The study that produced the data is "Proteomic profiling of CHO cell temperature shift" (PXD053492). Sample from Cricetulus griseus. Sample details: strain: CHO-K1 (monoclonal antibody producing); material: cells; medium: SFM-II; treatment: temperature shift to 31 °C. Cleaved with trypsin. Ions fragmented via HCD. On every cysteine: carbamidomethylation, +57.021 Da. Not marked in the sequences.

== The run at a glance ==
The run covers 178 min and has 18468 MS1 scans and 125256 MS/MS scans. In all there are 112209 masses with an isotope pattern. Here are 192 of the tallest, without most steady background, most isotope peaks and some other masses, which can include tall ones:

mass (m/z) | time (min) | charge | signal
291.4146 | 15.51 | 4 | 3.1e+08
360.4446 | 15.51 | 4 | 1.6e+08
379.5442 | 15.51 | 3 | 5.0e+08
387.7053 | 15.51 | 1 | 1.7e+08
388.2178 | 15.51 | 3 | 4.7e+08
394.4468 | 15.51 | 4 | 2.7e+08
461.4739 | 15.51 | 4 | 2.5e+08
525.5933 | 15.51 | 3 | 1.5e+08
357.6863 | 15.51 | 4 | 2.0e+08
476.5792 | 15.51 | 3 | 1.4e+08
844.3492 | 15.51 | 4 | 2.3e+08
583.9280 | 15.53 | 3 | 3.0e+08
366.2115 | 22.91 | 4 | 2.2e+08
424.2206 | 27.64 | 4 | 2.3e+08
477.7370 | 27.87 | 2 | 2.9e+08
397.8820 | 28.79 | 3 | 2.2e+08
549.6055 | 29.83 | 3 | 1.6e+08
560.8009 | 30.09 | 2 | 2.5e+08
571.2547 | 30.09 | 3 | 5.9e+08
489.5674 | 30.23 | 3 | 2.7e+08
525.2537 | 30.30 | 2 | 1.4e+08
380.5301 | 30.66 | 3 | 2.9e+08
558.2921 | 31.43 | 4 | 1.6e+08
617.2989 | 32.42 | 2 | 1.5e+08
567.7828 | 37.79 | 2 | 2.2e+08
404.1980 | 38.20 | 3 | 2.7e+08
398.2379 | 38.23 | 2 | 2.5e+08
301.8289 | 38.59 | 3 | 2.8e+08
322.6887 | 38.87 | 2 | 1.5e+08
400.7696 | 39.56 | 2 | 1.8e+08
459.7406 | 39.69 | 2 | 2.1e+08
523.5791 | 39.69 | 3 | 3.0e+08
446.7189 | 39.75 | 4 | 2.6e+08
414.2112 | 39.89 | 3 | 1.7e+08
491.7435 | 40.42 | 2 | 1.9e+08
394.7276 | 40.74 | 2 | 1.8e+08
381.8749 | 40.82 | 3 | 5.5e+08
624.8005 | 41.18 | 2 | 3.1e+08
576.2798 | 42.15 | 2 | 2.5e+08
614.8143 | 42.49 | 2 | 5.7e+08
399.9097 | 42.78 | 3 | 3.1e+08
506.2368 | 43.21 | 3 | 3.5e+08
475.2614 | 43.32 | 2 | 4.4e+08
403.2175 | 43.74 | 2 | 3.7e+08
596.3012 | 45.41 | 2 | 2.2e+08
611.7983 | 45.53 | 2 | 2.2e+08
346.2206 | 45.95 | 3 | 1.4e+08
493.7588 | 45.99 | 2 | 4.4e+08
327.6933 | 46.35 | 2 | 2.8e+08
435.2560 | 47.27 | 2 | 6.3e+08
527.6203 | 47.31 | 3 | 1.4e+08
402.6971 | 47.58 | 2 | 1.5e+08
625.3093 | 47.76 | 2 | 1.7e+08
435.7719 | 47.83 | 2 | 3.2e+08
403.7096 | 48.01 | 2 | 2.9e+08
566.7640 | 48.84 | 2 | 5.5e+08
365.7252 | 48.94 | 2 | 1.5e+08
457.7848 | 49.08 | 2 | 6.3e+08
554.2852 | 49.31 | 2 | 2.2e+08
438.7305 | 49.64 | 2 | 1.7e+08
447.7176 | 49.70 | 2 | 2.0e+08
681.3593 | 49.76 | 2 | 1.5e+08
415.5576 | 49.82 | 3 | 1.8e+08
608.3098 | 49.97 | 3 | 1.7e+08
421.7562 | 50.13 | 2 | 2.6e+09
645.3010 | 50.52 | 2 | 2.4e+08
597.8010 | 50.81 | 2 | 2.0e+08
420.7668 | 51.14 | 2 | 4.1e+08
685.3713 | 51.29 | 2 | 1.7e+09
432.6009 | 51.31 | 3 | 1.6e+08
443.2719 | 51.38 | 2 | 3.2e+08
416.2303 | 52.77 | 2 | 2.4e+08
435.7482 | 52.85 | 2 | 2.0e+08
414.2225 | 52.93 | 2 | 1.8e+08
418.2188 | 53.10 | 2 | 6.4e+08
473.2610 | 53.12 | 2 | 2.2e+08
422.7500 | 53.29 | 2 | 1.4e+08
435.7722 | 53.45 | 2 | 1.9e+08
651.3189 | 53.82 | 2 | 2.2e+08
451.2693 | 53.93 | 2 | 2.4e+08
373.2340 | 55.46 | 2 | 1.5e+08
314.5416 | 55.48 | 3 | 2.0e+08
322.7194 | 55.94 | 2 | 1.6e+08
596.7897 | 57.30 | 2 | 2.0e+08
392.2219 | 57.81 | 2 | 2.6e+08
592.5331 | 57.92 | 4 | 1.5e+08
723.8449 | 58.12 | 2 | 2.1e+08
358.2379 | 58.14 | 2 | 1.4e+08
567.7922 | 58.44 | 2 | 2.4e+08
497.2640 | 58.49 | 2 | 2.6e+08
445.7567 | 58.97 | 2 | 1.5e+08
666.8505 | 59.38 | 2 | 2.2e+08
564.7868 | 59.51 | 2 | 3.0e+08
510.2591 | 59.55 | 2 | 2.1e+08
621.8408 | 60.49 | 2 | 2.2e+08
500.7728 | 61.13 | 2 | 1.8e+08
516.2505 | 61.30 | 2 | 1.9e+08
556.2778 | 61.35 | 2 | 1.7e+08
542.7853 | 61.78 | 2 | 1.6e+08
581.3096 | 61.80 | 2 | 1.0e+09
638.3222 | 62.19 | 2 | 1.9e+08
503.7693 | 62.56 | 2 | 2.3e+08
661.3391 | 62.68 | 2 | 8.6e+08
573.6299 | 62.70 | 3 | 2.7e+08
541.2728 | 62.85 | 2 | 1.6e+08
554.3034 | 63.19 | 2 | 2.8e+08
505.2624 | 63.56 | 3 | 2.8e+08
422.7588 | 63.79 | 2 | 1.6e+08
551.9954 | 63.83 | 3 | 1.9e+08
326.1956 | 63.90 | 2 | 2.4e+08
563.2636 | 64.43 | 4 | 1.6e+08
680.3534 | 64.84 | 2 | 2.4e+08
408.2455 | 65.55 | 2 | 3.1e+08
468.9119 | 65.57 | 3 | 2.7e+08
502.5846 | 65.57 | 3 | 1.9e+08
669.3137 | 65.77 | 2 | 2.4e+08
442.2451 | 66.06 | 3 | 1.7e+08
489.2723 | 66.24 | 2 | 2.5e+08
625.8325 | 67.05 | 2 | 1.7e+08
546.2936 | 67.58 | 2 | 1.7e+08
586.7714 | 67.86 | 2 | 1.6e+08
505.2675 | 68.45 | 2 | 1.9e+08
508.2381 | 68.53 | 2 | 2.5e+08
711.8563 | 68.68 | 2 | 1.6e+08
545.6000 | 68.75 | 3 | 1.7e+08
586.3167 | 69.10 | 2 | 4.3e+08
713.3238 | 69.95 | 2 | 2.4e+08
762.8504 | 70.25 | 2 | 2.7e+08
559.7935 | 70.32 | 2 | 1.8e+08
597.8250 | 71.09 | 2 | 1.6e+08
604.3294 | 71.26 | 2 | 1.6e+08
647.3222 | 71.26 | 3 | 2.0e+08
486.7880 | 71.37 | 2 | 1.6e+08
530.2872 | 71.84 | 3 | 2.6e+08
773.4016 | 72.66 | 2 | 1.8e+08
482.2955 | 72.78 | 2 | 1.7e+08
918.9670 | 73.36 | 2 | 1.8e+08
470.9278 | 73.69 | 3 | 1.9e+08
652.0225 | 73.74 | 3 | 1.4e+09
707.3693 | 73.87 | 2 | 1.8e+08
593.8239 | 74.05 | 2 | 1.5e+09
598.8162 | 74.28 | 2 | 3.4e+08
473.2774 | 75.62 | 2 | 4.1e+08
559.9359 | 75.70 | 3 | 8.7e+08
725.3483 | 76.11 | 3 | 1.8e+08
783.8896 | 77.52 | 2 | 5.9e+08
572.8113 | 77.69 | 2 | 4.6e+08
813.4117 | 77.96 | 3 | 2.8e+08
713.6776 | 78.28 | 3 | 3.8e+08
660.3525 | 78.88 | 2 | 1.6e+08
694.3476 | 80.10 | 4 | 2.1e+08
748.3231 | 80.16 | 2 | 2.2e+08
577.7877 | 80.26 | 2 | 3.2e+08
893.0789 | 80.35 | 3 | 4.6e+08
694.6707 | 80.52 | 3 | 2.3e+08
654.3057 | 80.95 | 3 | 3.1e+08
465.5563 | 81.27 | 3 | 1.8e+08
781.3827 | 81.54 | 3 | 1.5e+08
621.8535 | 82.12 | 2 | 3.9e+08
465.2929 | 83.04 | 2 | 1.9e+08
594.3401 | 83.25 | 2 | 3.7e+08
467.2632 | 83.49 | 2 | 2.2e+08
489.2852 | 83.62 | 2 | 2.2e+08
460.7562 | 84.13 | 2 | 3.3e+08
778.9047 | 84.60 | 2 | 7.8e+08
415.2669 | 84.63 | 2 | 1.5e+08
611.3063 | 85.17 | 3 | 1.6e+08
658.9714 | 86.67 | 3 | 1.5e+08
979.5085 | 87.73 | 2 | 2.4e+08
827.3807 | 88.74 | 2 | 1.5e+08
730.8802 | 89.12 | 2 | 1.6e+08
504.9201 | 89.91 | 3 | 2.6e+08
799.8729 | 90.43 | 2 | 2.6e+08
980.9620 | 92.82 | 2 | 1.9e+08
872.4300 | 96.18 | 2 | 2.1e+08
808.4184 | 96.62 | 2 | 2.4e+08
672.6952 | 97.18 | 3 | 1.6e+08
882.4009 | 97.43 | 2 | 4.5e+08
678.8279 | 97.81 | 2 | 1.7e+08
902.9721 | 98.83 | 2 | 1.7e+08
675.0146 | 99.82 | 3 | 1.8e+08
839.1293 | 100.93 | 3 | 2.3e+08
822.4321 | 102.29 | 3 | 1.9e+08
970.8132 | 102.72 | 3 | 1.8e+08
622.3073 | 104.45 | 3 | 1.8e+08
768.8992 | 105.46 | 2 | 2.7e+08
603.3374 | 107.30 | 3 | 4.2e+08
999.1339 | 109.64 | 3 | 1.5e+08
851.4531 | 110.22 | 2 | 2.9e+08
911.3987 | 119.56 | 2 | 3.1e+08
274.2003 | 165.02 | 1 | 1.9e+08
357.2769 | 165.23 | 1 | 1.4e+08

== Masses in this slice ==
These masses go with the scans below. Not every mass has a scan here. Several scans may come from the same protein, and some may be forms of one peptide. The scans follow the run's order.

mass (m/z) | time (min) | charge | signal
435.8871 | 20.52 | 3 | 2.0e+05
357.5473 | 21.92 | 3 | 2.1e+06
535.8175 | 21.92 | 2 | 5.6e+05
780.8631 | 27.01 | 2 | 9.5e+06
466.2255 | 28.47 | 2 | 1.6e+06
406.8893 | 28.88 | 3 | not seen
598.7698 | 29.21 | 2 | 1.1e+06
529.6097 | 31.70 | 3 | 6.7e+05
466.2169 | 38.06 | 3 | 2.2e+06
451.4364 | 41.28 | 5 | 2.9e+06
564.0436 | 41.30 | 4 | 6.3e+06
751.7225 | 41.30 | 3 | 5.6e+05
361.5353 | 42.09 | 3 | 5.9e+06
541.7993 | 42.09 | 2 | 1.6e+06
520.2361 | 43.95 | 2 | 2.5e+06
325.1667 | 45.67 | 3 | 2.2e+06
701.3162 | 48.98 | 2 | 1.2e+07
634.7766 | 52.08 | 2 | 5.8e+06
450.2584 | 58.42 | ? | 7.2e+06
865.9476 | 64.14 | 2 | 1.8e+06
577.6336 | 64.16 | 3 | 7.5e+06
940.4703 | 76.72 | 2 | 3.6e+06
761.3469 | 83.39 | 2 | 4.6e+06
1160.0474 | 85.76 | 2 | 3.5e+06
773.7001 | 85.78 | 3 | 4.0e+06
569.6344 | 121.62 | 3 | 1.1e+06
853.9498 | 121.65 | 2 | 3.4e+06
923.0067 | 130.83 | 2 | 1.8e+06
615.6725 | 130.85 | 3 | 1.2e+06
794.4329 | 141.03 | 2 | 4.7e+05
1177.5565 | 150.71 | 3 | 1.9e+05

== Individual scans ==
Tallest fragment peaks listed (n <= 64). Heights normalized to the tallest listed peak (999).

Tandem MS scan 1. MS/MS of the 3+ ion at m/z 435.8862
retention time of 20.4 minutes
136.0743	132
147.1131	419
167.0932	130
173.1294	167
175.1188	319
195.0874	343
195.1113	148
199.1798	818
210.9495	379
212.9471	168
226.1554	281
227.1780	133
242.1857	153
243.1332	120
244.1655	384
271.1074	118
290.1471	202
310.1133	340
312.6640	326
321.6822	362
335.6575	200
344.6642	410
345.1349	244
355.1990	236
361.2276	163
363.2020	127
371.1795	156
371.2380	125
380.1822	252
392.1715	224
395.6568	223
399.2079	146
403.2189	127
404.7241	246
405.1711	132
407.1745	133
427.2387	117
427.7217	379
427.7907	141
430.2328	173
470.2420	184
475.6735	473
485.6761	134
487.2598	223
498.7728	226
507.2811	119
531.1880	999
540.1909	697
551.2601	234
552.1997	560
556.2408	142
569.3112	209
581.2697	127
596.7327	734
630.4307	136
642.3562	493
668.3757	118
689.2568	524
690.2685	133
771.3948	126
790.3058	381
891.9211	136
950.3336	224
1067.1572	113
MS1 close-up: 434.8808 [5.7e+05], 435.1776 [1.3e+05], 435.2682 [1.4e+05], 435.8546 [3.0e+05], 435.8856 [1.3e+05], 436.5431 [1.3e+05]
Leading candidate: GHDPKEPEQLR
Confidence: good, 90%
Could also be: n/a
Source protein: Heterogeneous nuclear ribonucleoprotein A3 (Hnrnpa3, A0A8C2LP26)
Fragment assignments: 167.09 a2+, 175.12 y1+, 195.09 b2+, 310.11 b3+, 321.68 y5++, 498.77 y8++, 642.36 y5+, 771.39 y6+

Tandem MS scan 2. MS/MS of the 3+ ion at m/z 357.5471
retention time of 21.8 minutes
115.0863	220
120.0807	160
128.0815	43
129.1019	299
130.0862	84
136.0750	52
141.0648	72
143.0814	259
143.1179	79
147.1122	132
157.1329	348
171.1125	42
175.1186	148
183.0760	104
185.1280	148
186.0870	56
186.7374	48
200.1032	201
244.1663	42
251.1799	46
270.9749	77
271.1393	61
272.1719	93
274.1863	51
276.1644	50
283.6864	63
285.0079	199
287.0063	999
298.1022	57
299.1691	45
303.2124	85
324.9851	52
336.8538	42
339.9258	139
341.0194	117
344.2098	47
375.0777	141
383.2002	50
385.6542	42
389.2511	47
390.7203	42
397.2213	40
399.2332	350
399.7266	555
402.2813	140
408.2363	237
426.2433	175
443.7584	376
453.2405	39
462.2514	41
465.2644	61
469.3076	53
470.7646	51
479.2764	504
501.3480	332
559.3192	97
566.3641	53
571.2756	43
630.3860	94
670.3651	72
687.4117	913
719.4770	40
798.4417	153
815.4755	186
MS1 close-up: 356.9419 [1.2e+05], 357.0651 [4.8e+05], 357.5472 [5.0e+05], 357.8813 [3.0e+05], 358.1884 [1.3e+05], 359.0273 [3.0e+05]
Leading candidate: IAAQGEVVRK
Confidence: firm, 99%
Could also be: n/a
Source protein: Bifunctional glutamate/proline--tRNA ligase (EPRS1, Q7SIA2)
Fragment assignments: 115.09 internal-AA-CO, 129.10 y1-H2O+, 130.09 y1-NH3+, 143.08 internal-AA, 147.11 y1+, 157.13 a2+, 185.13 b2+, 186.09 internal-QG, 200.10 internal-AQ, 251.18 y4++, 271.14 internal-AAQ, 303.21 y2+, 344.21 y6++, 399.23 y7-H2O++, 399.73 y7-NH3++, 402.28 y3+, 408.24 y7++, 443.76 y8++, 470.76 y9-NH3++, 479.28 y9++, 501.35 y4+, 630.39 y5+, 687.41 y6+, 798.44 y7-NH3+, 815.48 y7+

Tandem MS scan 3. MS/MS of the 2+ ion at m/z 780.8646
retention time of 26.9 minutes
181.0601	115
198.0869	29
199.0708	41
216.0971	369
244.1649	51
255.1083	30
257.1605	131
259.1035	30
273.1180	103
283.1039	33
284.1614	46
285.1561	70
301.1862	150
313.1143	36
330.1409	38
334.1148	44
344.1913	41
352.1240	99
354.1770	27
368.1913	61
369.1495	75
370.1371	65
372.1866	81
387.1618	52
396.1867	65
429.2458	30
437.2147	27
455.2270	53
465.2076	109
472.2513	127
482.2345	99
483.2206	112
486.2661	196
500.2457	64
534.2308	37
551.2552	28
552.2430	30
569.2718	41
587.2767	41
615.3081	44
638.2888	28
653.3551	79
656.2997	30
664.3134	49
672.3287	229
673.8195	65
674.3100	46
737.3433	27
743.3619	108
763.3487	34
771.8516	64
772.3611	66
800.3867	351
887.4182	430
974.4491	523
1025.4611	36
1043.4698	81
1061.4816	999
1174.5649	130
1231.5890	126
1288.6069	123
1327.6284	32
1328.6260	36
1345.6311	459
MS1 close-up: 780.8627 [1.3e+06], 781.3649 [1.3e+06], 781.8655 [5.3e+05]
Leading candidate: SQGGGLSSSGAGEGQGPK
Confidence: firm, 99%
Could also be: n/a
Source protein: Bifunctional glutamate/proline--tRNA ligase (EPRS1, Q7SIA2)
Fragment assignments: 198.09 b2-H2O+, 199.07 b2-NH3+, 216.10 b2+, 244.16 y2+, 255.11 b3-H2O+, 273.12 b3+, 284.16 y3-NH3+, 285.16 internal-GGGL, 301.19 y3+, 313.11 b4-NH3+, 330.14 b4+, 369.15 b5-H2O+, 370.14 b5-NH3+, 387.16 b5+, 429.25 y4+, 472.25 a6+, 482.23 b6-H2O+, 483.22 b6-NH3+, 486.27 y5+, 500.25 b6+, 569.27 b7-H2O+, 587.28 b7+, 615.31 y6+, 656.30 b8-H2O+, 664.31 y16-H2O++, 672.33 y7+, 674.31 b8+, 737.34 y17++, 743.36 y8+, 771.85 prec-H2O++, 800.39 y9+, 887.42 y10+, 974.45 y11+, 1043.47 y12-H2O+, 1061.48 y12+, 1174.56 y13+, 1231.59 y14+, 1288.61 y15+, 1327.63 y16-H2O+, 1328.63 y16-H2O+ isotope, 1345.63 y16+

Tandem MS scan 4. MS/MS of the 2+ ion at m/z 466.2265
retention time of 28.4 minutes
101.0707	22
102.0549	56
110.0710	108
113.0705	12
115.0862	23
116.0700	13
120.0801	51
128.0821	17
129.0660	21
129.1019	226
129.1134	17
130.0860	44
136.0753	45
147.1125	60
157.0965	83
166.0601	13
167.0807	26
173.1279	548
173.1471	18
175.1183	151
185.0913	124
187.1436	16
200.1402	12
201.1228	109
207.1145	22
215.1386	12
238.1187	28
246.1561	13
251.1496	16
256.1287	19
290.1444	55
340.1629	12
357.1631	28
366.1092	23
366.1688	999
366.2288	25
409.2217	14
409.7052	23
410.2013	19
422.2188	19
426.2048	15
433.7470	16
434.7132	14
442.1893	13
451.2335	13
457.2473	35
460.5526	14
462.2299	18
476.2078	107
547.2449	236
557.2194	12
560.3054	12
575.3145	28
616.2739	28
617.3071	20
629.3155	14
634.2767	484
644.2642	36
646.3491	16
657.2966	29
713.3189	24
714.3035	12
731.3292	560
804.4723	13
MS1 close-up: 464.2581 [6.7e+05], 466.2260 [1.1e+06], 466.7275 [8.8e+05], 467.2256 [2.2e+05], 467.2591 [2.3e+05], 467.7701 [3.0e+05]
Leading candidate: SLPSAGEDR
Confidence: firm, 99%
Could also be: n/a
Source protein: Bifunctional glutamate/proline--tRNA ligase (EPRS1, Q7SIA2)
Fragment assignments: 101.07 internal-AG-CO, 102.05 immonium E, 129.07 internal-AG, 129.11 immonium R, 157.10 internal-PS-CO, 167.08 internal-PS-H2O, 173.13 a2+, 175.12 y1+, 185.09 internal-PS, 201.12 b2+, 238.12 internal-PSA-H2O, 256.13 internal-PSA, 290.14 y2+, 357.16 y7-H2O++, 366.17 y7++, 442.19 internal-PSAGE, 476.21 y4+, 547.24 y5+, 557.22 internal-PSAGED, 634.28 y6+, 713.32 y7-H2O+, 714.30 y7-NH3+, 731.33 y7+

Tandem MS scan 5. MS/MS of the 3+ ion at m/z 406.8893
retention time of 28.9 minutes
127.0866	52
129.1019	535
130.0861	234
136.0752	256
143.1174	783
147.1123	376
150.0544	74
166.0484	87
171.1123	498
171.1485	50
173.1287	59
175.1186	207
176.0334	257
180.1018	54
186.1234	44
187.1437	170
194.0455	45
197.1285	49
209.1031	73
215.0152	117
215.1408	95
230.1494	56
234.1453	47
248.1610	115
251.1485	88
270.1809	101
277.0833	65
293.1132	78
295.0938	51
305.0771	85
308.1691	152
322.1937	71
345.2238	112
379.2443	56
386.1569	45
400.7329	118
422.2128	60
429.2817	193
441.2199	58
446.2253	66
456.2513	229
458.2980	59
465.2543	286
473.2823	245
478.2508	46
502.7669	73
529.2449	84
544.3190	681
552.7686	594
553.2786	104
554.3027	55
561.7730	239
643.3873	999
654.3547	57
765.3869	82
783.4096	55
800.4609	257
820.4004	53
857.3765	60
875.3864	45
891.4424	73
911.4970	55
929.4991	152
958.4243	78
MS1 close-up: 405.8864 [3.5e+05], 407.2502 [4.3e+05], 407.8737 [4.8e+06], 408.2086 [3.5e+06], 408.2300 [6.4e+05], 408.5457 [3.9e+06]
Leading candidate: LTIAEKEAESK
Confidence: good, 90%
Could also be: n/a
Source protein: Bifunctional glutamate/proline--tRNA ligase (EPRS1, Q7SIA2)
Fragment assignments: 129.10 y1-H2O+, 130.09 y1-NH3+, 147.11 y1+, 187.14 a2+, 197.13 b2-H2O+, 209.10 y4-NH3++, 215.14 b2+, 234.15 y2+, 446.23 y8++, 502.77 y9++, 820.40 y7+, 891.44 y8+

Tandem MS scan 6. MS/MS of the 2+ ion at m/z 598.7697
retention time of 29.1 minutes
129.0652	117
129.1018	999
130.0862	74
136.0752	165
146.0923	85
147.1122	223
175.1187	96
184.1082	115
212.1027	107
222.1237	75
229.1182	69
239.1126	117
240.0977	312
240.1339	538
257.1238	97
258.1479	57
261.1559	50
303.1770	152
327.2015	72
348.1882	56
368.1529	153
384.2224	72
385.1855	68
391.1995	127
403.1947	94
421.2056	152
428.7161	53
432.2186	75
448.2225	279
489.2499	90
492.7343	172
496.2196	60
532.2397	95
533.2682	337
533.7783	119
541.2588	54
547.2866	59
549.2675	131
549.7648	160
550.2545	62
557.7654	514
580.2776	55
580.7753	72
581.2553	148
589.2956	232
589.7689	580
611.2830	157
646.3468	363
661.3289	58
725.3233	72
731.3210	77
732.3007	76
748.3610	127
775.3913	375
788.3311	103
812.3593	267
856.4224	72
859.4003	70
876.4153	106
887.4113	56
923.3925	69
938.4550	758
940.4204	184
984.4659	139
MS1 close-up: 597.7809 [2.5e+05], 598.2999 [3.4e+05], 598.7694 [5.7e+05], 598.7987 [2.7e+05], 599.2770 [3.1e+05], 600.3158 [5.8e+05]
Leading candidate: QQQSNYGPM[Oxidation]K
Confidence: good, 95%
Could also be: n/a
Source protein: Heterogeneous nuclear ribonucleoprotein A3 (Hnrnpa3, A0A8C2LP26)
Fragment assignments: 129.10 y1-H2O+, 130.09 y1-NH3+, 136.08 immonium Y, 147.11 y1+, 239.11 b2-H2O+, 240.10 b2-NH3+, 257.12 b2+, 327.20 y3-CH4SO+, 368.15 b3-NH3+, 384.22 y4-CH4SO+, 385.19 b3+, 391.20 y3+, 448.22 y4+, 547.29 y5-CH4SO+, 589.77 prec-H2O++, 611.28 y5+, 661.33 y6-CH4SO+, 725.32 y6+, 732.30 b6-NH3+, 748.36 y7-CH4SO+, 788.33 b7-H2O+, 812.36 y7+, 876.42 y8-CH4SO+, 923.39 y8-NH3+, 940.42 y8+

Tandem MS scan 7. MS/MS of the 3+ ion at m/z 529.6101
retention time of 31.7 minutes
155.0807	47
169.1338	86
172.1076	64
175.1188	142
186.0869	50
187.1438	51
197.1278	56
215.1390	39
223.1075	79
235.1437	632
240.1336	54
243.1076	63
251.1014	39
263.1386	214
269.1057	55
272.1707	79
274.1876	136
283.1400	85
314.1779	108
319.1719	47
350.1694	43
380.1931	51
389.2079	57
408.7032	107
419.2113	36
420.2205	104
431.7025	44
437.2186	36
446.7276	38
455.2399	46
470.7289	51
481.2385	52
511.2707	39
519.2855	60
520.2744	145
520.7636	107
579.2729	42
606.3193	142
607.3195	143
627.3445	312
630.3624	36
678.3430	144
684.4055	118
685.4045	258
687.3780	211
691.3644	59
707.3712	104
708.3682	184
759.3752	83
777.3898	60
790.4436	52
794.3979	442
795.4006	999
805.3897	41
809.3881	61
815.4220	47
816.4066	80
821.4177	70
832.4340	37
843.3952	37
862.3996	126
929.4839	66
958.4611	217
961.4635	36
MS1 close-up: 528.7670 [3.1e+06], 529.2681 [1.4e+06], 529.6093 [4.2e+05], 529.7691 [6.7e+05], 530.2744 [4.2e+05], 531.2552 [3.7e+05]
Leading candidate: TGKEYVPGQPPASQK
Confidence: good, 90%
Could also be: n/a
Source protein: Bifunctional glutamate/proline--tRNA ligase (EPRS1, Q7SIA2)
Fragment assignments: 283.14 internal-PGQ, 314.18 y6++, 380.19 internal-PGQP, 446.73 y9-NH3++, 455.24 y9++, 481.24 internal-PPASQ, 520.27 b10-H2O++, 520.76 b10-NH3++, 579.27 b5+, 627.34 y6+, 678.34 b6+, 795.40 y8-NH3+, 832.43 b8+
Likely also present: VYSTSVTGSR, charge 2, m/z 528.77; its peaks: 175.12 y1+, 263.14 b2+, 319.17 y3+, 350.17 b3+, 420.22 y4+, 519.29 y5+, 606.32 y6+, 794.40 y8+

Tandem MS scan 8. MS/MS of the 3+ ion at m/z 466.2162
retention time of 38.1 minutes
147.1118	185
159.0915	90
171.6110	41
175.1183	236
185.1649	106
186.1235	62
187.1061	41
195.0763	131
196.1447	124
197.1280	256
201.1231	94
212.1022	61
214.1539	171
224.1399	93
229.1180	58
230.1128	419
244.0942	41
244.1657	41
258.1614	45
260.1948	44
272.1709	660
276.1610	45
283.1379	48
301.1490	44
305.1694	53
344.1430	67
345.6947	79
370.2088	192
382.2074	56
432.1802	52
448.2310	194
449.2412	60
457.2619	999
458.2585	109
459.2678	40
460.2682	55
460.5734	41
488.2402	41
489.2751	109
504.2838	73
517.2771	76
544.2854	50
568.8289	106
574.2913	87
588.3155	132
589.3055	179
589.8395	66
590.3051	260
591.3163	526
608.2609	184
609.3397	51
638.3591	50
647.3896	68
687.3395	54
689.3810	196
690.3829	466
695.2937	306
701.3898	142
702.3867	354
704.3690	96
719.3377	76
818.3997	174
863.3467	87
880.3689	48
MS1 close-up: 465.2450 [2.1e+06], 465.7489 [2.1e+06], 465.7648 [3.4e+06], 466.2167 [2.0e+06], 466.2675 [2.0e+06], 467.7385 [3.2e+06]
Leading candidate: KGSPFGQSCCLR
Confidence: firm, 99%
Could also be: n/a
Source protein: Bifunctional glutamate/proline--tRNA ligase (EPRS1, Q7SIA2)
Fragment assignments: 175.12 y1+, 186.12 b2+, 370.21 b4+, 432.18 y7-NH3++, 448.23 y3+, 517.28 b5+, 574.29 b6+, 608.26 y4+, 695.29 y5+, 863.35 y7-NH3+, 880.37 y7+

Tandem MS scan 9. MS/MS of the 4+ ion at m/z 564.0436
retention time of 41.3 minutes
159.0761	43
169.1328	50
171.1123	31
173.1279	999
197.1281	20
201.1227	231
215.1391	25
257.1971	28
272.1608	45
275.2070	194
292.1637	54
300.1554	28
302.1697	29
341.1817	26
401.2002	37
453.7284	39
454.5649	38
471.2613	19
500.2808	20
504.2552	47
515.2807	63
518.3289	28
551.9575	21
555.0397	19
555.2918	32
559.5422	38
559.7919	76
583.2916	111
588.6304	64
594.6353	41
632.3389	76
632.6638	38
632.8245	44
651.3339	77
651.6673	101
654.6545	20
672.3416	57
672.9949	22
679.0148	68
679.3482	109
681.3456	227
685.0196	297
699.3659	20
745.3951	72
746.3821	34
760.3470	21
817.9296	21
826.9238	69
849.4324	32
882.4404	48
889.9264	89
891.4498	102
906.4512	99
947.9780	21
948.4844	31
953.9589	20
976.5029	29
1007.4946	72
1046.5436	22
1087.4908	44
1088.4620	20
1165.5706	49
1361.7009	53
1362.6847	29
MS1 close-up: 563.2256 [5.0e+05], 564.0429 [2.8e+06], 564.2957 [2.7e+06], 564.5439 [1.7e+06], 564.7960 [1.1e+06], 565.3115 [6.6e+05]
Leading candidate: SLTGIEYKPVSATGSEDKDKK
Confidence: firm, 99%
Could also be: n/a
Source protein: Bifunctional glutamate/proline--tRNA ligase (EPRS1, Q7SIA2)
Fragment assignments: 159.08 internal-TG, 169.13 internal-PV-CO, 171.11 internal-GI, 173.13 a2+, 197.13 internal-PV, 201.12 b2+, 215.14 internal-LT, 257.20 y2-H2O+, 272.16 internal-LTG, 275.21 y2+, 292.16 internal-YK, 300.16 internal-GIE, 302.17 b3+, 341.18 b4-H2O+, 401.20 internal-TGIE, 453.73 y8++, 454.56 y13+++, 504.26 y9++, 518.33 y4+, 559.54 prec-H2O++++, 559.79 prec-NH3++++, 583.29 y11++, 594.64 y16+++, 632.34 y17+++, 632.82 y12++, 651.33 y18+++, 651.67 y18+++ isotope, 672.34 y13-H2O++, 681.35 y13++, 685.02 y19+++, 745.40 y14++, 746.38 b15++, 817.93 y15-H2O++, 826.92 y15++, 849.43 y7+, 882.44 y16-H2O++, 891.45 y16++, 906.45 y8+, 947.98 y17++, 948.48 y17++ isotope, 976.50 y18++, 1007.49 y9+, 1165.57 y11+, 1361.70 y13+

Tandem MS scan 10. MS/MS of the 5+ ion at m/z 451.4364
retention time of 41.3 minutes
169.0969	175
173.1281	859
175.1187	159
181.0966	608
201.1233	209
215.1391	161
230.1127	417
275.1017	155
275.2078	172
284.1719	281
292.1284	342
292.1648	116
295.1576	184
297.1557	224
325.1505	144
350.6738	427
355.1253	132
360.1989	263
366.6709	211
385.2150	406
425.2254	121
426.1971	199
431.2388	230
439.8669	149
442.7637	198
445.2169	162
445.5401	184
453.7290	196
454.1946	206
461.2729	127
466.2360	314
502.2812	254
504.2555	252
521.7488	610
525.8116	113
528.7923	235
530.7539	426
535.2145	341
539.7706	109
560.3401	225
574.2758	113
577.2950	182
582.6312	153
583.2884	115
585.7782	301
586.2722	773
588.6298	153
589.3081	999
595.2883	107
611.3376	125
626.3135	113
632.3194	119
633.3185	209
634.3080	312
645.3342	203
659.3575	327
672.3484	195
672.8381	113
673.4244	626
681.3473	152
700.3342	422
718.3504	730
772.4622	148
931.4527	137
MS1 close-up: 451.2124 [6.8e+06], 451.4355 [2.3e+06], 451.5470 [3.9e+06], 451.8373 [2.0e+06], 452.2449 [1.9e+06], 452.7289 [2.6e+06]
The same neutral mass as scan 9, in a different charge state and at about the same time. The peaks in common include that scan's b2+, y2+, y8++, y9++, y11++ and y13++.
Leading candidate: SLTGIEYKPVSATGSEDKDKK
Confidence: good, 90%
Could also be: n/a
Source protein: Bifunctional glutamate/proline--tRNA ligase (EPRS1, Q7SIA2)
Fragment assignments: 173.13 a2+, 201.12 b2+, 275.21 y2+, 425.23 y7++, 445.22 y8-NH3++, 453.73 y8++, 504.26 y9++, 539.77 y10++, 574.28 y11-H2O++, 583.29 y11++, 672.35 y13-H2O++, 672.84 y13-NH3++, 681.35 y13++
Likely also present: YQEGGVESAFHK, charge 3, m/z 451.21; its peaks: 284.17 y2+, 292.13 b2+, 431.24 y3+, 535.21 b5+, 589.31 y5+, 718.35 y6+

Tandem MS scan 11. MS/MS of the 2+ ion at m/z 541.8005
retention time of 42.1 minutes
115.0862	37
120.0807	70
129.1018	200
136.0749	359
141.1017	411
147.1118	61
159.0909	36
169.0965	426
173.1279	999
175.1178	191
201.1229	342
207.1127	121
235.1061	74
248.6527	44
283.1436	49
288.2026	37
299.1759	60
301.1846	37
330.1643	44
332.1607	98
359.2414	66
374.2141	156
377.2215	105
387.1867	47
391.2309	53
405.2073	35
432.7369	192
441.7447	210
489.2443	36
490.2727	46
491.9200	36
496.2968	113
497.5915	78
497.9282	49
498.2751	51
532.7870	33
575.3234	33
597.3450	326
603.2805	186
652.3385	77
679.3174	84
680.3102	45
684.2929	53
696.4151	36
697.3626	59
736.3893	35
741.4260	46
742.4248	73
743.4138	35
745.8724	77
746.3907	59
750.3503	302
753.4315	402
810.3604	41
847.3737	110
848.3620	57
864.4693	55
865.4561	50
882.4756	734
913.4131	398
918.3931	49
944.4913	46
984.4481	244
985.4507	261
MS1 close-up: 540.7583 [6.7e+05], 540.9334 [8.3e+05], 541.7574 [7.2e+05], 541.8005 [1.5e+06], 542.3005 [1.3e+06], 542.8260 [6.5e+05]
Leading candidate: SIEGVTHALR
Confidence: firm, 99%
Could also be: n/a
Source protein: Bifunctional glutamate/proline--tRNA ligase (EPRS1, Q7SIA2)
Fragment assignments: 173.13 a2+, 175.12 y1+, 201.12 b2+, 288.20 y2+, 299.18 y5++, 330.16 b3+, 359.24 y3+, 377.22 y7++, 387.19 b4+, 432.74 y8-H2O++, 441.74 y8++, 496.30 y4+, 597.35 y5+, 696.42 y6+, 753.43 y7+, 864.47 y8-H2O+, 865.46 y8-NH3+, 882.48 y8+

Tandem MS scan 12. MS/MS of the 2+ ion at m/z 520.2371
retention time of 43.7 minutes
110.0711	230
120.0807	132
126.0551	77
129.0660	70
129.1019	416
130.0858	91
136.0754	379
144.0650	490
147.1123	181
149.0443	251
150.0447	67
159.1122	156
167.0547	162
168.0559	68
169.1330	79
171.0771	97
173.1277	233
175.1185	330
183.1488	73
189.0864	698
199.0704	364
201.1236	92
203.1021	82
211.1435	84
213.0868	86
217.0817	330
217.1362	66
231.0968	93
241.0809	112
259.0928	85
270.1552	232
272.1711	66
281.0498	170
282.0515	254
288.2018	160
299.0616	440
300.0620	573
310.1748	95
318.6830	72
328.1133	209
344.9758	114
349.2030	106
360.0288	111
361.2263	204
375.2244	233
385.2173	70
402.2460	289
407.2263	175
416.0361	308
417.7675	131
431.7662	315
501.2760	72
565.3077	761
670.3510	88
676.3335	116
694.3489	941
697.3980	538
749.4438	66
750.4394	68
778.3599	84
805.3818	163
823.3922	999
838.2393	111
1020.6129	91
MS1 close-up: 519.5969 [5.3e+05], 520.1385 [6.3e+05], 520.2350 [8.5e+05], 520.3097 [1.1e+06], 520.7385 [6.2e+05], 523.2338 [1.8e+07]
Leading candidate: DTEEYNLR
Confidence: firm, 99%
Could also be: n/a
Source protein: Heterogeneous nuclear ribonucleoprotein A3 (Hnrnpa3, A0A8C2LP26)
Fragment assignments: 136.08 immonium Y, 175.12 y1+, 189.09 a2+, 199.07 b2-H2O+, 203.10 internal-TE-CO, 213.09 internal-TE-H2O, 217.08 b2+, 231.10 internal-TE, 241.08 internal-EE-H2O, 259.09 internal-EE, 288.20 y2+, 328.11 b3-H2O+, 385.22 y3-NH3+, 402.25 y3+, 565.31 y4+, 676.33 y5-H2O+, 694.35 y5+, 805.38 y6-H2O+, 823.39 y6+

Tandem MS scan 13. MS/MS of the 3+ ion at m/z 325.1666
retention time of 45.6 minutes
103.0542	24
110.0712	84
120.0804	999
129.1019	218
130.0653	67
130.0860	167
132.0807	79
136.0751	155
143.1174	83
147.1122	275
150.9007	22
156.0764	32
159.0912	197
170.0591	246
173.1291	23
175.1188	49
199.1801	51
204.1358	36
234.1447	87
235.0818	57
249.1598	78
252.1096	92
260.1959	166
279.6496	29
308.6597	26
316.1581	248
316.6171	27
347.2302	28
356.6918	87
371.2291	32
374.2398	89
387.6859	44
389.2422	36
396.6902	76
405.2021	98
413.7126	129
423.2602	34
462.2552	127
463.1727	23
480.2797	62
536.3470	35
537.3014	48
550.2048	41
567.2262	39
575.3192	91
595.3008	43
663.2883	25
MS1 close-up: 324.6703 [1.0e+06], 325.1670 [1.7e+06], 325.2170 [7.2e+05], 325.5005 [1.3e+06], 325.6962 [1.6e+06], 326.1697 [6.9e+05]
Leading candidate: FNHWELK
Confidence: firm, 99%
Could also be: n/a
Source protein: Bifunctional glutamate/proline--tRNA ligase (EPRS1, Q7SIA2)
Fragment assignments: 110.07 immonium H, 120.08 immonium F, 129.10 y1-H2O+, 130.09 y1-NH3+, 147.11 y1+, 159.09 immonium W, 252.11 internal-NH, 260.20 y2+, 279.65 y4-NH3++, 356.69 y5++, 371.23 y3-H2O+, 389.24 y3+, 405.20 y6-NH3++, 413.71 y6++, 567.23 internal-NHWE, 575.32 y4+

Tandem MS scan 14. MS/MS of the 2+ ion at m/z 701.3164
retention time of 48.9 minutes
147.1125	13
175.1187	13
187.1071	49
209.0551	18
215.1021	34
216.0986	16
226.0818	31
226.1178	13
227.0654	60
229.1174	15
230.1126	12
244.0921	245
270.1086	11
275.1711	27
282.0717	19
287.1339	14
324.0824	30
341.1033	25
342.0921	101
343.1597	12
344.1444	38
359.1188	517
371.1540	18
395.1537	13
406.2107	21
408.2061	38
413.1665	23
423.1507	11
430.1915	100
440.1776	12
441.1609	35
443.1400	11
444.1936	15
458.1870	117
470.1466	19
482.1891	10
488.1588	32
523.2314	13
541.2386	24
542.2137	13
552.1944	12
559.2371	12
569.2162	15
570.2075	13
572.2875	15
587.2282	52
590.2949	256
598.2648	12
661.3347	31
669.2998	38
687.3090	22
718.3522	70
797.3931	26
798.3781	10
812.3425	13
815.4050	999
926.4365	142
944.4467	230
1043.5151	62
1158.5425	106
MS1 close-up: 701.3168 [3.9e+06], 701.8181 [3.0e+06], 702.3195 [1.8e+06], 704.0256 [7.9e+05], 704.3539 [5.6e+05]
Leading candidate: DQDVEPGAPSMGAK
Confidence: firm, 99%
Could also be: n/a
Source protein: Bifunctional glutamate/proline--tRNA ligase (EPRS1, Q7SIA2)
Fragment assignments: 147.11 y1+, 187.11 internal-DV-CO, 215.10 internal-DV, 216.10 a2+, 226.08 b2-H2O+, 226.12 internal-PGA, 227.07 b2-NH3+, 229.12 internal-VE, 244.09 b2+, 275.17 y3+, 342.09 b3-NH3+, 343.16 internal-QDV, 344.14 internal-DVE, 359.12 b3+, 406.21 y4+, 408.21 y9++, 430.19 a4+, 440.18 b4-H2O+, 441.16 b4-NH3+, 458.19 b4+, 541.24 internal-PGAPSM, 559.24 a5+, 569.22 b5-H2O+, 570.21 b5-NH3+, 572.29 y6-H2O+, 587.23 b5+, 590.29 y6+, 661.33 y7+, 718.35 y8+, 797.39 y9-H2O+, 798.38 y9-NH3+, 812.34 b8+, 815.41 y9+, 926.44 y10-H2O+, 944.45 y10+, 1043.52 y11+, 1158.54 y12+

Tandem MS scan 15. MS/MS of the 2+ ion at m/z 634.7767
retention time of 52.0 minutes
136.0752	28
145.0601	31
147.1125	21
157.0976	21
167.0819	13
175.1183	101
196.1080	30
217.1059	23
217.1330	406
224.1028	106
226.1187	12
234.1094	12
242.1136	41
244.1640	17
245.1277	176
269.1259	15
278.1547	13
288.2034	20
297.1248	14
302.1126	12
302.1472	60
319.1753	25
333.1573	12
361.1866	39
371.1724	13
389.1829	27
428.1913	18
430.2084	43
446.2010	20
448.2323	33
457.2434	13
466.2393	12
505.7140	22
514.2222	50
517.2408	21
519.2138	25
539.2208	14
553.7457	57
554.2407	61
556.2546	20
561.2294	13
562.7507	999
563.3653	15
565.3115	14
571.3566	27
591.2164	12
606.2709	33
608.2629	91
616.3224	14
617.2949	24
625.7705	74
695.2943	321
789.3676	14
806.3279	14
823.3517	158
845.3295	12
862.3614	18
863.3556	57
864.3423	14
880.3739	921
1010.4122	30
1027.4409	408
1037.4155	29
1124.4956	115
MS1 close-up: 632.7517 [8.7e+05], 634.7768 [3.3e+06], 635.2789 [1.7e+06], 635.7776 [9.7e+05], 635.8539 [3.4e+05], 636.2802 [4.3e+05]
Compared with scan 8, this peptide measures about 128.09 Da lighter. Recurring here: that scan's y1+, y3+, y4+, y5+ and y7+. Shifted by that mass: scan 8's b4+ to 242.11 (b3+ here), b5+ to 389.18 (b4+ here), b6+ to 446.20 (b5+ here).
Leading candidate: GSPFGQSCCLR
Confidence: firm, 99%
Could also be: n/a
Source protein: Bifunctional glutamate/proline--tRNA ligase (EPRS1, Q7SIA2)
Fragment assignments: 145.06 b2+, 175.12 y1+, 217.13 internal-PF-CO, 224.10 b3-H2O+, 242.11 b3+, 245.13 internal-PF, 288.20 y2+, 302.15 internal-PFG, 333.16 internal-FGQ, 361.19 a4+, 371.17 b4-H2O+, 389.18 b4+, 428.19 b5-H2O+, 430.21 internal-PFGQ, 446.20 b5+, 448.23 y3+, 505.71 y8-NH3++, 514.22 y8++, 517.24 internal-PFGQS, 553.75 y9-H2O++, 554.24 y9-NH3++, 556.25 b6-H2O+, 562.75 y9++, 606.27 y10++, 608.26 y4+, 625.77 prec-H2O++, 695.29 y5+, 806.33 y6-NH3+, 823.35 y6+, 862.36 y7-H2O+, 863.36 y7-NH3+, 880.37 y7+, 1010.41 y8-NH3+, 1027.44 y8+, 1124.50 y9+

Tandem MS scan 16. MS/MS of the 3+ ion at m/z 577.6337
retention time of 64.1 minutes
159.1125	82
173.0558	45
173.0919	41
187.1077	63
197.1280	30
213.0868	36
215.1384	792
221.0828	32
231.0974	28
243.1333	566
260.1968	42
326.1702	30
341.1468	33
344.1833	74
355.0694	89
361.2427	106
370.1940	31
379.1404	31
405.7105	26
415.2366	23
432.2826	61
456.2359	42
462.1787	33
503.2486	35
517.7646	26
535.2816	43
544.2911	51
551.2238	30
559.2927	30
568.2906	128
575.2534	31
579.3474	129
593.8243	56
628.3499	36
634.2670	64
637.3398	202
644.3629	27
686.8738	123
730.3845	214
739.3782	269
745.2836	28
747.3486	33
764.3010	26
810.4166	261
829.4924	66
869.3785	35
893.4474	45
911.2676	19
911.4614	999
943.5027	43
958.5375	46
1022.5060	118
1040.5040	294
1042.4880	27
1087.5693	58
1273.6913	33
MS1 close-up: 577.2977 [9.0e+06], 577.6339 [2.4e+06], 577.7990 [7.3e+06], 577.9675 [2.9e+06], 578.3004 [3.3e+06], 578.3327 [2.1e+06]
Leading candidate: GDVSVSVEEGKENLLR
Confidence: firm, 99%
Could also be: n/a
Source protein: Bifunctional glutamate/proline--tRNA ligase (EPRS1, Q7SIA2)
Fragment assignments: 173.06 b2+, 341.15 b4-H2O+, 535.28 y9-H2O++, 544.29 y9++, 593.82 y10++, 637.34 y11++, 644.36 y5+, 686.87 y12++, 730.38 y13++, 829.49 y7+, 958.54 y8+, 1087.57 y9+, 1273.69 y11+
Likely also present: IETACFATIK, charge 2, m/z 577.30; its peaks: 243.13 b2+, 260.20 y2+, 344.18 b3+, 361.24 y3+, 432.28 y4+, 579.35 y5+, 739.38 y6+, 810.42 y7+, 911.46 y8+, 1040.50 y9+

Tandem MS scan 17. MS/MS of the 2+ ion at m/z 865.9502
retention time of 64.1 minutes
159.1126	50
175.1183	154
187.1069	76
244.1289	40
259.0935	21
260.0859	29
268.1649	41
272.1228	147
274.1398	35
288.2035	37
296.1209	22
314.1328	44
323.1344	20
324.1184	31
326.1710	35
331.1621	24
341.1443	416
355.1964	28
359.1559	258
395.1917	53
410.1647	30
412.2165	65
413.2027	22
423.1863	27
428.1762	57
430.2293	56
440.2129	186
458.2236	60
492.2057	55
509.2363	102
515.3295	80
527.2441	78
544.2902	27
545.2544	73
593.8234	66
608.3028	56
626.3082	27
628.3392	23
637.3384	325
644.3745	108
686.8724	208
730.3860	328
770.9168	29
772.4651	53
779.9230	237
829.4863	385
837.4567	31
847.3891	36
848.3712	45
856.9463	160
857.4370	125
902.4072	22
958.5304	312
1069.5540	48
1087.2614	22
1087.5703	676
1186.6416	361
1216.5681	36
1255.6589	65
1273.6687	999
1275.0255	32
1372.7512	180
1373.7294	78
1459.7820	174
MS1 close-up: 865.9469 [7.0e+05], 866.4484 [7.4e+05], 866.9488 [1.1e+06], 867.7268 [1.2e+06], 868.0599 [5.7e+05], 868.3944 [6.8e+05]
The same neutral mass as scan 16, at another charge and at about the same time. Shared peaks include that scan's y8+, y9+, y9++, y10++, y11+, y11++, y12++ and y13++.
Leading candidate: GDVSVSVEEGKENLLR
Confidence: firm, 99%
Could also be: n/a
Source protein: Bifunctional glutamate/proline--tRNA ligase (EPRS1, Q7SIA2)
Fragment assignments: 159.11 internal-VS-CO, 175.12 y1+, 187.11 internal-VS, 244.13 a3+, 259.09 internal-EE, 272.12 b3+, 274.14 internal-SVS, 288.20 y2+, 331.16 a4+, 341.14 b4-H2O+, 359.16 b4+, 430.23 a5+, 440.21 b5-H2O+, 458.22 b5+, 515.33 y4+, 527.24 b6-H2O+, 544.29 y9++, 545.25 b6+, 593.82 y10++, 626.31 b7-H2O+, 628.34 y11-H2O++, 637.34 y11++, 644.37 y5+, 686.87 y12++, 730.39 y13++, 770.92 y14-H2O++, 772.47 y6+, 779.92 y14++, 829.49 y7+, 856.95 prec-H2O++, 857.44 prec-NH3++, 902.41 b9+, 958.53 y8+, 1069.55 y9-H2O+, 1087.57 y9+, 1186.64 y10+, 1216.57 b12+, 1255.66 y11-H2O+, 1273.67 y11+, 1372.75 y12+, 1459.78 y13+

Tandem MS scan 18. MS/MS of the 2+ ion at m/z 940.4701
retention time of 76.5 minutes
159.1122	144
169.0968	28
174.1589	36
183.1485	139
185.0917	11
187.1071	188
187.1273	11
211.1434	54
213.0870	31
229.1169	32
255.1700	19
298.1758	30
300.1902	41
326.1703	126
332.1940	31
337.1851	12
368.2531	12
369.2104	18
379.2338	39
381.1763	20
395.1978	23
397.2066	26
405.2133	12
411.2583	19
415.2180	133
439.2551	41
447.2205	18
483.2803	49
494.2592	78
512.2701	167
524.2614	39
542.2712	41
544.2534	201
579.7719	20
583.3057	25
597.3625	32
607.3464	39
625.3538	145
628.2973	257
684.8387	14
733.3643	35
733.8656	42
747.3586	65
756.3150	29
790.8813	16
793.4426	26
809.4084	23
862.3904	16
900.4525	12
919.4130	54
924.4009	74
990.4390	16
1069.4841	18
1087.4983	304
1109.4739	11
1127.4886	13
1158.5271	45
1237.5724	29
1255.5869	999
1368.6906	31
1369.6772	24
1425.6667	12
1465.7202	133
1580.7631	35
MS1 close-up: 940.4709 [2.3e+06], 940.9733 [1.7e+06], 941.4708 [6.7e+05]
Leading candidate: SVIDPIPAPAGDSNVDGGAK
Confidence: firm, 99%
Could also be: n/a
Source protein: non-specific serine/threonine protein kinase (Pak2, G3GSK4)
Fragment assignments: 159.11 a2+, 169.10 b2-H2O+, 183.15 internal-PI-CO, 185.09 internal-DP-CO, 187.11 b2+, 211.14 internal-PI, 213.09 internal-DP, 229.12 internal-ID, 300.19 b3+, 326.17 internal-IDP, 332.19 y4+, 337.19 internal-PAPA, 379.23 internal-PIPA, 397.21 b4-H2O+, 415.22 b4+, 439.26 internal-IDPI, 447.22 y5+, 494.26 b5-H2O+, 512.27 b5+, 544.25 y12++, 579.77 y13++, 597.36 a6+, 607.35 b6-H2O+, 625.35 b6+, 628.30 y14++, 684.84 y15++, 733.36 y16++, 733.87 y16++ isotope, 747.36 y8+, 790.88 y17++, 793.44 b8+, 862.39 y9+, 919.41 y10+, 990.44 y11+, 1069.48 y12-H2O+, 1087.50 y12+, 1158.53 y13+, 1237.57 y14-H2O+, 1255.59 y14+, 1368.69 y15+, 1465.72 y16+, 1580.76 y17+

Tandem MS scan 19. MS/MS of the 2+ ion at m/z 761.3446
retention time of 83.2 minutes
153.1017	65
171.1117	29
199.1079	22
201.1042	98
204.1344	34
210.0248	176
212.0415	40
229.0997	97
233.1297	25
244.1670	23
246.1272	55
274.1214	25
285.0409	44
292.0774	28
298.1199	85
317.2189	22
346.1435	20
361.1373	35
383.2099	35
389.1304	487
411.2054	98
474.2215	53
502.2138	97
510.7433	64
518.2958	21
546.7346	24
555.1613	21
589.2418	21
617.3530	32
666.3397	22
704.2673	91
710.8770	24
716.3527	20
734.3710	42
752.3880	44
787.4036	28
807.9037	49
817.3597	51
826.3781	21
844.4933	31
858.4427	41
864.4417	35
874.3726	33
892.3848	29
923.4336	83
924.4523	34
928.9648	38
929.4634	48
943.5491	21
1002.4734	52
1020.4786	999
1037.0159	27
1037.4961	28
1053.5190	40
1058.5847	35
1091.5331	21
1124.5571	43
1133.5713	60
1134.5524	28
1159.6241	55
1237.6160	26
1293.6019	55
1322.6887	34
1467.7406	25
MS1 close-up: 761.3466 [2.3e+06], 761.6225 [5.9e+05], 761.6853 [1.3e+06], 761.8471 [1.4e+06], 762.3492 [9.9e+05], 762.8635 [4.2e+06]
Leading candidate: PMCIPPCYADLGK
Confidence: firm, 99%
Could also be: n/a
Source protein: Non-selective voltage-gated ion channel VDAC2 (Vdac2, G3GWR2)
Fragment assignments: 171.11 internal-LG, 201.10 a2+, 204.13 y2+, 229.10 b2+, 246.13 internal-CI-CO, 274.12 internal-CI, 292.08 internal-MC, 317.22 y3+, 361.14 a3+, 389.13 b3+, 474.22 a4+, 502.21 b4+, 510.74 y9++, 589.24 internal-PPCYA, 666.34 y6+, 704.27 internal-PPCYAD, 826.38 y7+, 923.43 y8+, 1002.47 y9-H2O+, 1020.48 y9+, 1133.57 y10+, 1293.60 y11+

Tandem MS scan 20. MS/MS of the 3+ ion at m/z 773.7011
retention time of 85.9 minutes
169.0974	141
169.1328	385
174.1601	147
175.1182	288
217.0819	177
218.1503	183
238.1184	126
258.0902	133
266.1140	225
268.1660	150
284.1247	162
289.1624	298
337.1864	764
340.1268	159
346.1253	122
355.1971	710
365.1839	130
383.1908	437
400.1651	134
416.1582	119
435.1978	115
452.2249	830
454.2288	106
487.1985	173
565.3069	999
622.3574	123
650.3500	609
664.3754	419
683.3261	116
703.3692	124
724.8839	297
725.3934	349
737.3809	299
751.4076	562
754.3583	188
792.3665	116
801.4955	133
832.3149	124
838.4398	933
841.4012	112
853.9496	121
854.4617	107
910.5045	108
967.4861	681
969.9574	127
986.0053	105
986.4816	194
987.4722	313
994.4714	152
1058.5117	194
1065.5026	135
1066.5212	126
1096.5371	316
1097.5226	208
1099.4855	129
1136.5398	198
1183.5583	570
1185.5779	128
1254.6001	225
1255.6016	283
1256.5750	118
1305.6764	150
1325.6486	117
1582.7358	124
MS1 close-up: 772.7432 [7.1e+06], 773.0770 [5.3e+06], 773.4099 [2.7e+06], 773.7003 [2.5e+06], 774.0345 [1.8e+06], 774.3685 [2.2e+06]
Leading candidate: EGPVPAVSPCAASEESSVLYNR
Confidence: firm, 99%
Could also be: n/a
Source protein: Bifunctional glutamate/proline--tRNA ligase (EPRS1, Q7SIA2)
Fragment assignments: 169.10 internal-PA, 175.12 y1+, 217.08 internal-SE, 258.09 internal-PC, 266.11 b3-H2O+, 268.17 internal-VPA, 284.12 b3+, 289.16 y2+, 346.13 internal-SEE, 355.20 a4+, 365.18 b4-H2O+, 383.19 b4+, 400.17 internal-PCAA, 416.16 internal-SPCA, 435.20 y3-NH3+, 452.22 y3+, 487.20 internal-PCAAS, 565.31 y4+, 622.36 a7+, 650.35 b7+, 664.38 y5+, 737.38 b8+, 751.41 y6+, 838.44 y7+, 967.49 y8+, 994.47 b10+, 1058.51 y20-NH3++, 1065.50 b11+, 1096.54 y9+, 1136.54 b12+, 1183.56 y10+, 1254.60 y11+, 1255.60 y11+ isotope, 1325.65 y12+, 1582.74 y14+

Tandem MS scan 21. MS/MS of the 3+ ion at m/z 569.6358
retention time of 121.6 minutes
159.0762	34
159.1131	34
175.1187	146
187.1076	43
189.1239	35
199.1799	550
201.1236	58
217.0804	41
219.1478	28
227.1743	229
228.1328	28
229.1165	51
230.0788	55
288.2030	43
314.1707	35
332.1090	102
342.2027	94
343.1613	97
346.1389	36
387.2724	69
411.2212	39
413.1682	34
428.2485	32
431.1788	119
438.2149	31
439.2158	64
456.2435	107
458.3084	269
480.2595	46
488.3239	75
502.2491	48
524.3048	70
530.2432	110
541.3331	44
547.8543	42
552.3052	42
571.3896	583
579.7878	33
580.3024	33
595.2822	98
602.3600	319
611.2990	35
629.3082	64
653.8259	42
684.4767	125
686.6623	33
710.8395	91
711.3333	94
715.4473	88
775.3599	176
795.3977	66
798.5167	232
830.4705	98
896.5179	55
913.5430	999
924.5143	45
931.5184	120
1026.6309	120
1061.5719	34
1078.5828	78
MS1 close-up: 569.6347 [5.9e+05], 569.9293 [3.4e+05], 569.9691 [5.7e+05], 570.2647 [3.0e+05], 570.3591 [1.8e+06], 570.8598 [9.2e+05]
Leading candidate: VSEDVVFTDINSILR
Confidence: firm, 99%
Could also be: n/a
Source protein: Bifunctional glutamate/proline--tRNA ligase (EPRS1, Q7SIA2)
Fragment assignments: 159.11 a2+, 175.12 y1+, 187.11 b2+, 288.20 y2+, 314.17 internal-DVV, 332.11 internal-SED, 343.16 internal-DIN, 413.17 b4-H2O+, 428.25 internal-INSI, 431.18 b4+, 488.32 y4+, 502.25 a5+, 530.24 b5+, 602.36 y5+, 611.30 b6-H2O+, 629.31 b6+, 715.45 y6+, 830.47 y7+, 931.52 y8+, 1061.57 y9-NH3+, 1078.58 y9+
Likely also present: LLDNLLALVR, charge 2, m/z 570.36; its peaks: 227.17 b2+, 342.20 b3+, 387.27 y3+, 456.24 b4+, 458.31 y4+, 571.39 y5+, 684.48 y6+, 798.52 y7+, 913.54 y8+, 1026.63 y9+

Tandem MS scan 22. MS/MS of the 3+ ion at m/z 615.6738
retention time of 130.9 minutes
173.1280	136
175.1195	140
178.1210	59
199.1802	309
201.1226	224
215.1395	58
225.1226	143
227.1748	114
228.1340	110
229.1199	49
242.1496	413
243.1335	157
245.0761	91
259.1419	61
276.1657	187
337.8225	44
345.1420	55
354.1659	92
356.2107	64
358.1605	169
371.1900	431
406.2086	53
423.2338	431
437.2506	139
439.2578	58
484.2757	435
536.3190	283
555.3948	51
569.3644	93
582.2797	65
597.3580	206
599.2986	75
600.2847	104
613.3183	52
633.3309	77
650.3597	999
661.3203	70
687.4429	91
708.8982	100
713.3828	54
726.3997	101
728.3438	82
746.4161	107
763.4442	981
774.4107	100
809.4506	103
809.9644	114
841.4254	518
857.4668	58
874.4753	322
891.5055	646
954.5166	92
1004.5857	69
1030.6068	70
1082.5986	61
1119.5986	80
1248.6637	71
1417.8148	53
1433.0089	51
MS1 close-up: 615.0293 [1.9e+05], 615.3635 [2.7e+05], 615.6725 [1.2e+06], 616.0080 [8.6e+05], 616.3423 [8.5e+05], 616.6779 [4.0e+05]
Leading candidate: LQEILEDIQLNLFTR
Confidence: firm, 99%
Could also be: n/a
Source protein: Bifunctional glutamate/proline--tRNA ligase (EPRS1, Q7SIA2)
Fragment assignments: 175.12 y1+, 199.18 internal-IL-CO, 201.12 internal-DI-CO, 215.14 internal-EI-CO, 225.12 b2-NH3+, 227.17 internal-IL, 228.13 internal-LN, 229.12 internal-DI, 242.15 b2+, 243.13 internal-EI, 245.08 internal-ED, 259.14 y2-NH3+, 276.17 y2+, 354.17 b3-NH3+, 358.16 internal-LED, 371.19 b3+, 406.21 y3-NH3+, 423.23 y3+, 437.25 y7-H2O++, 484.28 b4+, 536.32 y4+, 569.36 a5+, 597.36 b5+, 633.33 y5-NH3+, 650.36 y5+, 726.40 b6+, 746.42 y6-NH3+, 763.44 y6+, 841.43 b7+, 857.47 y14-H2O++, 874.48 y7-NH3+, 891.51 y7+, 954.52 b8+, 1004.59 y8+, 1119.60 y9+, 1248.66 y10+

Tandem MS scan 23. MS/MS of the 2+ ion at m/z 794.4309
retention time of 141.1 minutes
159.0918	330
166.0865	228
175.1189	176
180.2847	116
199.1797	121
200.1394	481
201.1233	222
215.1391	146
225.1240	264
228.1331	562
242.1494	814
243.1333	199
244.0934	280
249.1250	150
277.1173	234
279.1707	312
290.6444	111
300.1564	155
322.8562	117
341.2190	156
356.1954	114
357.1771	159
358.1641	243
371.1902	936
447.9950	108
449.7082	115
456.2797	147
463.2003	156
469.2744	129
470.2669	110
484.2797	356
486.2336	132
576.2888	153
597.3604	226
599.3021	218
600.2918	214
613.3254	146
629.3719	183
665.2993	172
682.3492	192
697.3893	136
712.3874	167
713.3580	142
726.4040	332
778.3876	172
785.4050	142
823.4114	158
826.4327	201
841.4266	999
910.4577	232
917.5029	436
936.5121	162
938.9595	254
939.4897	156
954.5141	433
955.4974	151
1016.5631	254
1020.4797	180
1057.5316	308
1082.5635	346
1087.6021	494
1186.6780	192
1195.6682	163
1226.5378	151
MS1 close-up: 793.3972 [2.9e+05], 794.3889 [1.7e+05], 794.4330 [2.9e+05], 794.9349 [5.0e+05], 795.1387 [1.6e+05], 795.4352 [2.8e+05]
Relative to scan 22, the neutral mass is about 257.15 Da lighter. Shared peaks include scan 22's b2+, b3+, b4+, b5+, b6+, b7+ and b8+. Moved by the same mass: that scan's y3+ to 166.09 (y1+ here), y4+ to 279.17 (y2+ here).
Leading candidate: LQEILEDIQLNLF
Confidence: firm, 99%
Could also be: n/a
Source protein: Bifunctional glutamate/proline--tRNA ligase (EPRS1, Q7SIA2)
Fragment assignments: 166.09 y1+, 225.12 b2-NH3+, 242.15 b2+, 279.17 y2+, 341.22 internal-LNL, 356.20 internal-QLN, 357.18 internal-DIQ, 371.19 b3+, 456.28 a4+, 469.27 internal-IQLN, 484.28 b4+, 597.36 b5+, 726.40 b6+, 823.41 b7-H2O+, 841.43 b7+, 936.51 b8-H2O+, 954.51 b8+, 1082.56 b9+, 1195.67 b10+

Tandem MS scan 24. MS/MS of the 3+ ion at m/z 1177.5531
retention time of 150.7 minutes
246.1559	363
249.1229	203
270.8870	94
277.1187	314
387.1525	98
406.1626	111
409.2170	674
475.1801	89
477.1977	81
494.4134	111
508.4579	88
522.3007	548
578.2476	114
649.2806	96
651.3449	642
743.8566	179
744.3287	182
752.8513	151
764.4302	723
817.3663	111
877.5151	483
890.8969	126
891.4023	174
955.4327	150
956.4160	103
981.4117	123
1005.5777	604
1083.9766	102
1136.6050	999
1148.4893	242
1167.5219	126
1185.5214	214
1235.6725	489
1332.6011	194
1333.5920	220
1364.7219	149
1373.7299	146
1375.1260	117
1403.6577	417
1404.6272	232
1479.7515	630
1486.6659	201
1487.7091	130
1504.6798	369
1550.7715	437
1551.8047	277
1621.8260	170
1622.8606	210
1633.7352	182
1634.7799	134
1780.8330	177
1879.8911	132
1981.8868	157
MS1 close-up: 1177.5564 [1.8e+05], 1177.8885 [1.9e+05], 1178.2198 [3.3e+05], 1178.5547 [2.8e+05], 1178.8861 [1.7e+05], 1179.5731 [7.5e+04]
Leading candidate: EFLWQEGHSAFATFEEAADEVMQILELYAR
Confidence: firm, 99%
Could also be: n/a
Source protein: Bifunctional glutamate/proline--tRNA ligase (EPRS1, Q7SIA2)
Fragment assignments: 246.16 y2+, 249.12 a2+, 277.12 b2+, 387.15 internal-EAAD, 406.16 internal-FEE, 409.22 y3+, 477.20 internal-FEEA, 522.30 y4+, 651.34 y5+, 744.33 b13-NH3++, 752.85 b13++, 764.43 y6+, 817.37 b14-H2O++, 877.52 y7+, 890.90 b15++, 891.40 b15++ isotope, 955.43 b16++, 1005.58 y8+, 1083.98 b19++, 1136.61 y9+, 1148.49 b20++, 1167.52 b10-H2O+, 1185.52 b10+, 1235.67 y10+, 1332.60 b11+, 1364.72 y11+, 1375.13 b24-H2O++, 1403.66 b12+, 1479.75 y12+, 1486.67 b13-H2O+, 1504.68 b13+, 1550.77 y13+, 1621.83 y14+, 1633.74 b14-H2O+, 1879.89 y16+

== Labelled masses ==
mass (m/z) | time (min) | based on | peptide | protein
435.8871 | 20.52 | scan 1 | GHDPKEPEQLR | Hnrnpa3
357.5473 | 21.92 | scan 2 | IAAQGEVVRK | EPRS1
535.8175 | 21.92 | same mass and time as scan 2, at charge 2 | IAAQGEVVRK | EPRS1
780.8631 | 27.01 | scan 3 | SQGGGLSSSGAGEGQGPK | EPRS1
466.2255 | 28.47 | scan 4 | SLPSAGEDR | EPRS1
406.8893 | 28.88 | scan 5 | LTIAEKEAESK | EPRS1
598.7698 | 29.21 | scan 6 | QQQSNYGPM[Oxidation]K | Hnrnpa3
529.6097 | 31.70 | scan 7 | TGKEYVPGQPPASQK | EPRS1
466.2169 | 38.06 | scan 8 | KGSPFGQSCCLR | EPRS1
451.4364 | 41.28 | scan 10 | SLTGIEYKPVSATGSEDKDKK | EPRS1
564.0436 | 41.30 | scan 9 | SLTGIEYKPVSATGSEDKDKK | EPRS1
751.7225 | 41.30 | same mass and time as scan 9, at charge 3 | SLTGIEYKPVSATGSEDKDKK | EPRS1
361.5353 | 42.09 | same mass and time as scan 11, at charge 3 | SIEGVTHALR | EPRS1
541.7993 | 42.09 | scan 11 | SIEGVTHALR | EPRS1
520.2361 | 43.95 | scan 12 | DTEEYNLR | Hnrnpa3
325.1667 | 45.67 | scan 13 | FNHWELK | EPRS1
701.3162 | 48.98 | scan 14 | DQDVEPGAPSMGAK | EPRS1
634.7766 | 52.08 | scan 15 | GSPFGQSCCLR | EPRS1
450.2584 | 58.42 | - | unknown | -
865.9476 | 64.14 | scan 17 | GDVSVSVEEGKENLLR | EPRS1
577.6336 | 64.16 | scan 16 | GDVSVSVEEGKENLLR | EPRS1
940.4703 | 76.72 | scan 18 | SVIDPIPAPAGDSNVDGGAK | Pak2
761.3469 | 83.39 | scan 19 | PMCIPPCYADLGK | Vdac2
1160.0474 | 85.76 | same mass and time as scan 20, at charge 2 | EGPVPAVSPCAASEESSVLYNR | EPRS1
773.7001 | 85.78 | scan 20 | EGPVPAVSPCAASEESSVLYNR | EPRS1
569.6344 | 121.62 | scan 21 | VSEDVVFTDINSILR | EPRS1
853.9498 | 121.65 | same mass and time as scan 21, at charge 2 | VSEDVVFTDINSILR | EPRS1
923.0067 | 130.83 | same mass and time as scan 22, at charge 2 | LQEILEDIQLNLFTR | EPRS1
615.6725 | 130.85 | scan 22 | LQEILEDIQLNLFTR | EPRS1
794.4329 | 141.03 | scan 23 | LQEILEDIQLNLF | EPRS1
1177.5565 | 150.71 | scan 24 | EFLWQEGHSAFATFEEAADEVMQILELYAR | EPRS1

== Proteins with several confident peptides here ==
- Scans 1, 6 and 12: 3 peptides of Heterogeneous nuclear ribonucleoprotein A3 (Hnrnpa3, A0A8C2LP26). These scans cover residues 25-35, 136-143 and 339-348 of its 379 residues.
- Scans 2, 3, 4, 5, 7, 8, 9, 10, 11, 13, 14, 15, 16, 17, 20, 21, 22, 23 and 24: 17 peptides of Bifunctional glutamate/proline--tRNA ligase (EPRS1, Q7SIA2). These scans cover residues 26-56, 328-339, 386-395, 734-755, 815-823, 829-838, 867-881, 943-963, 991-1008, 1165-1194, 1354-1360, 1389-1414 and 1463-1476 of its 1511 residues.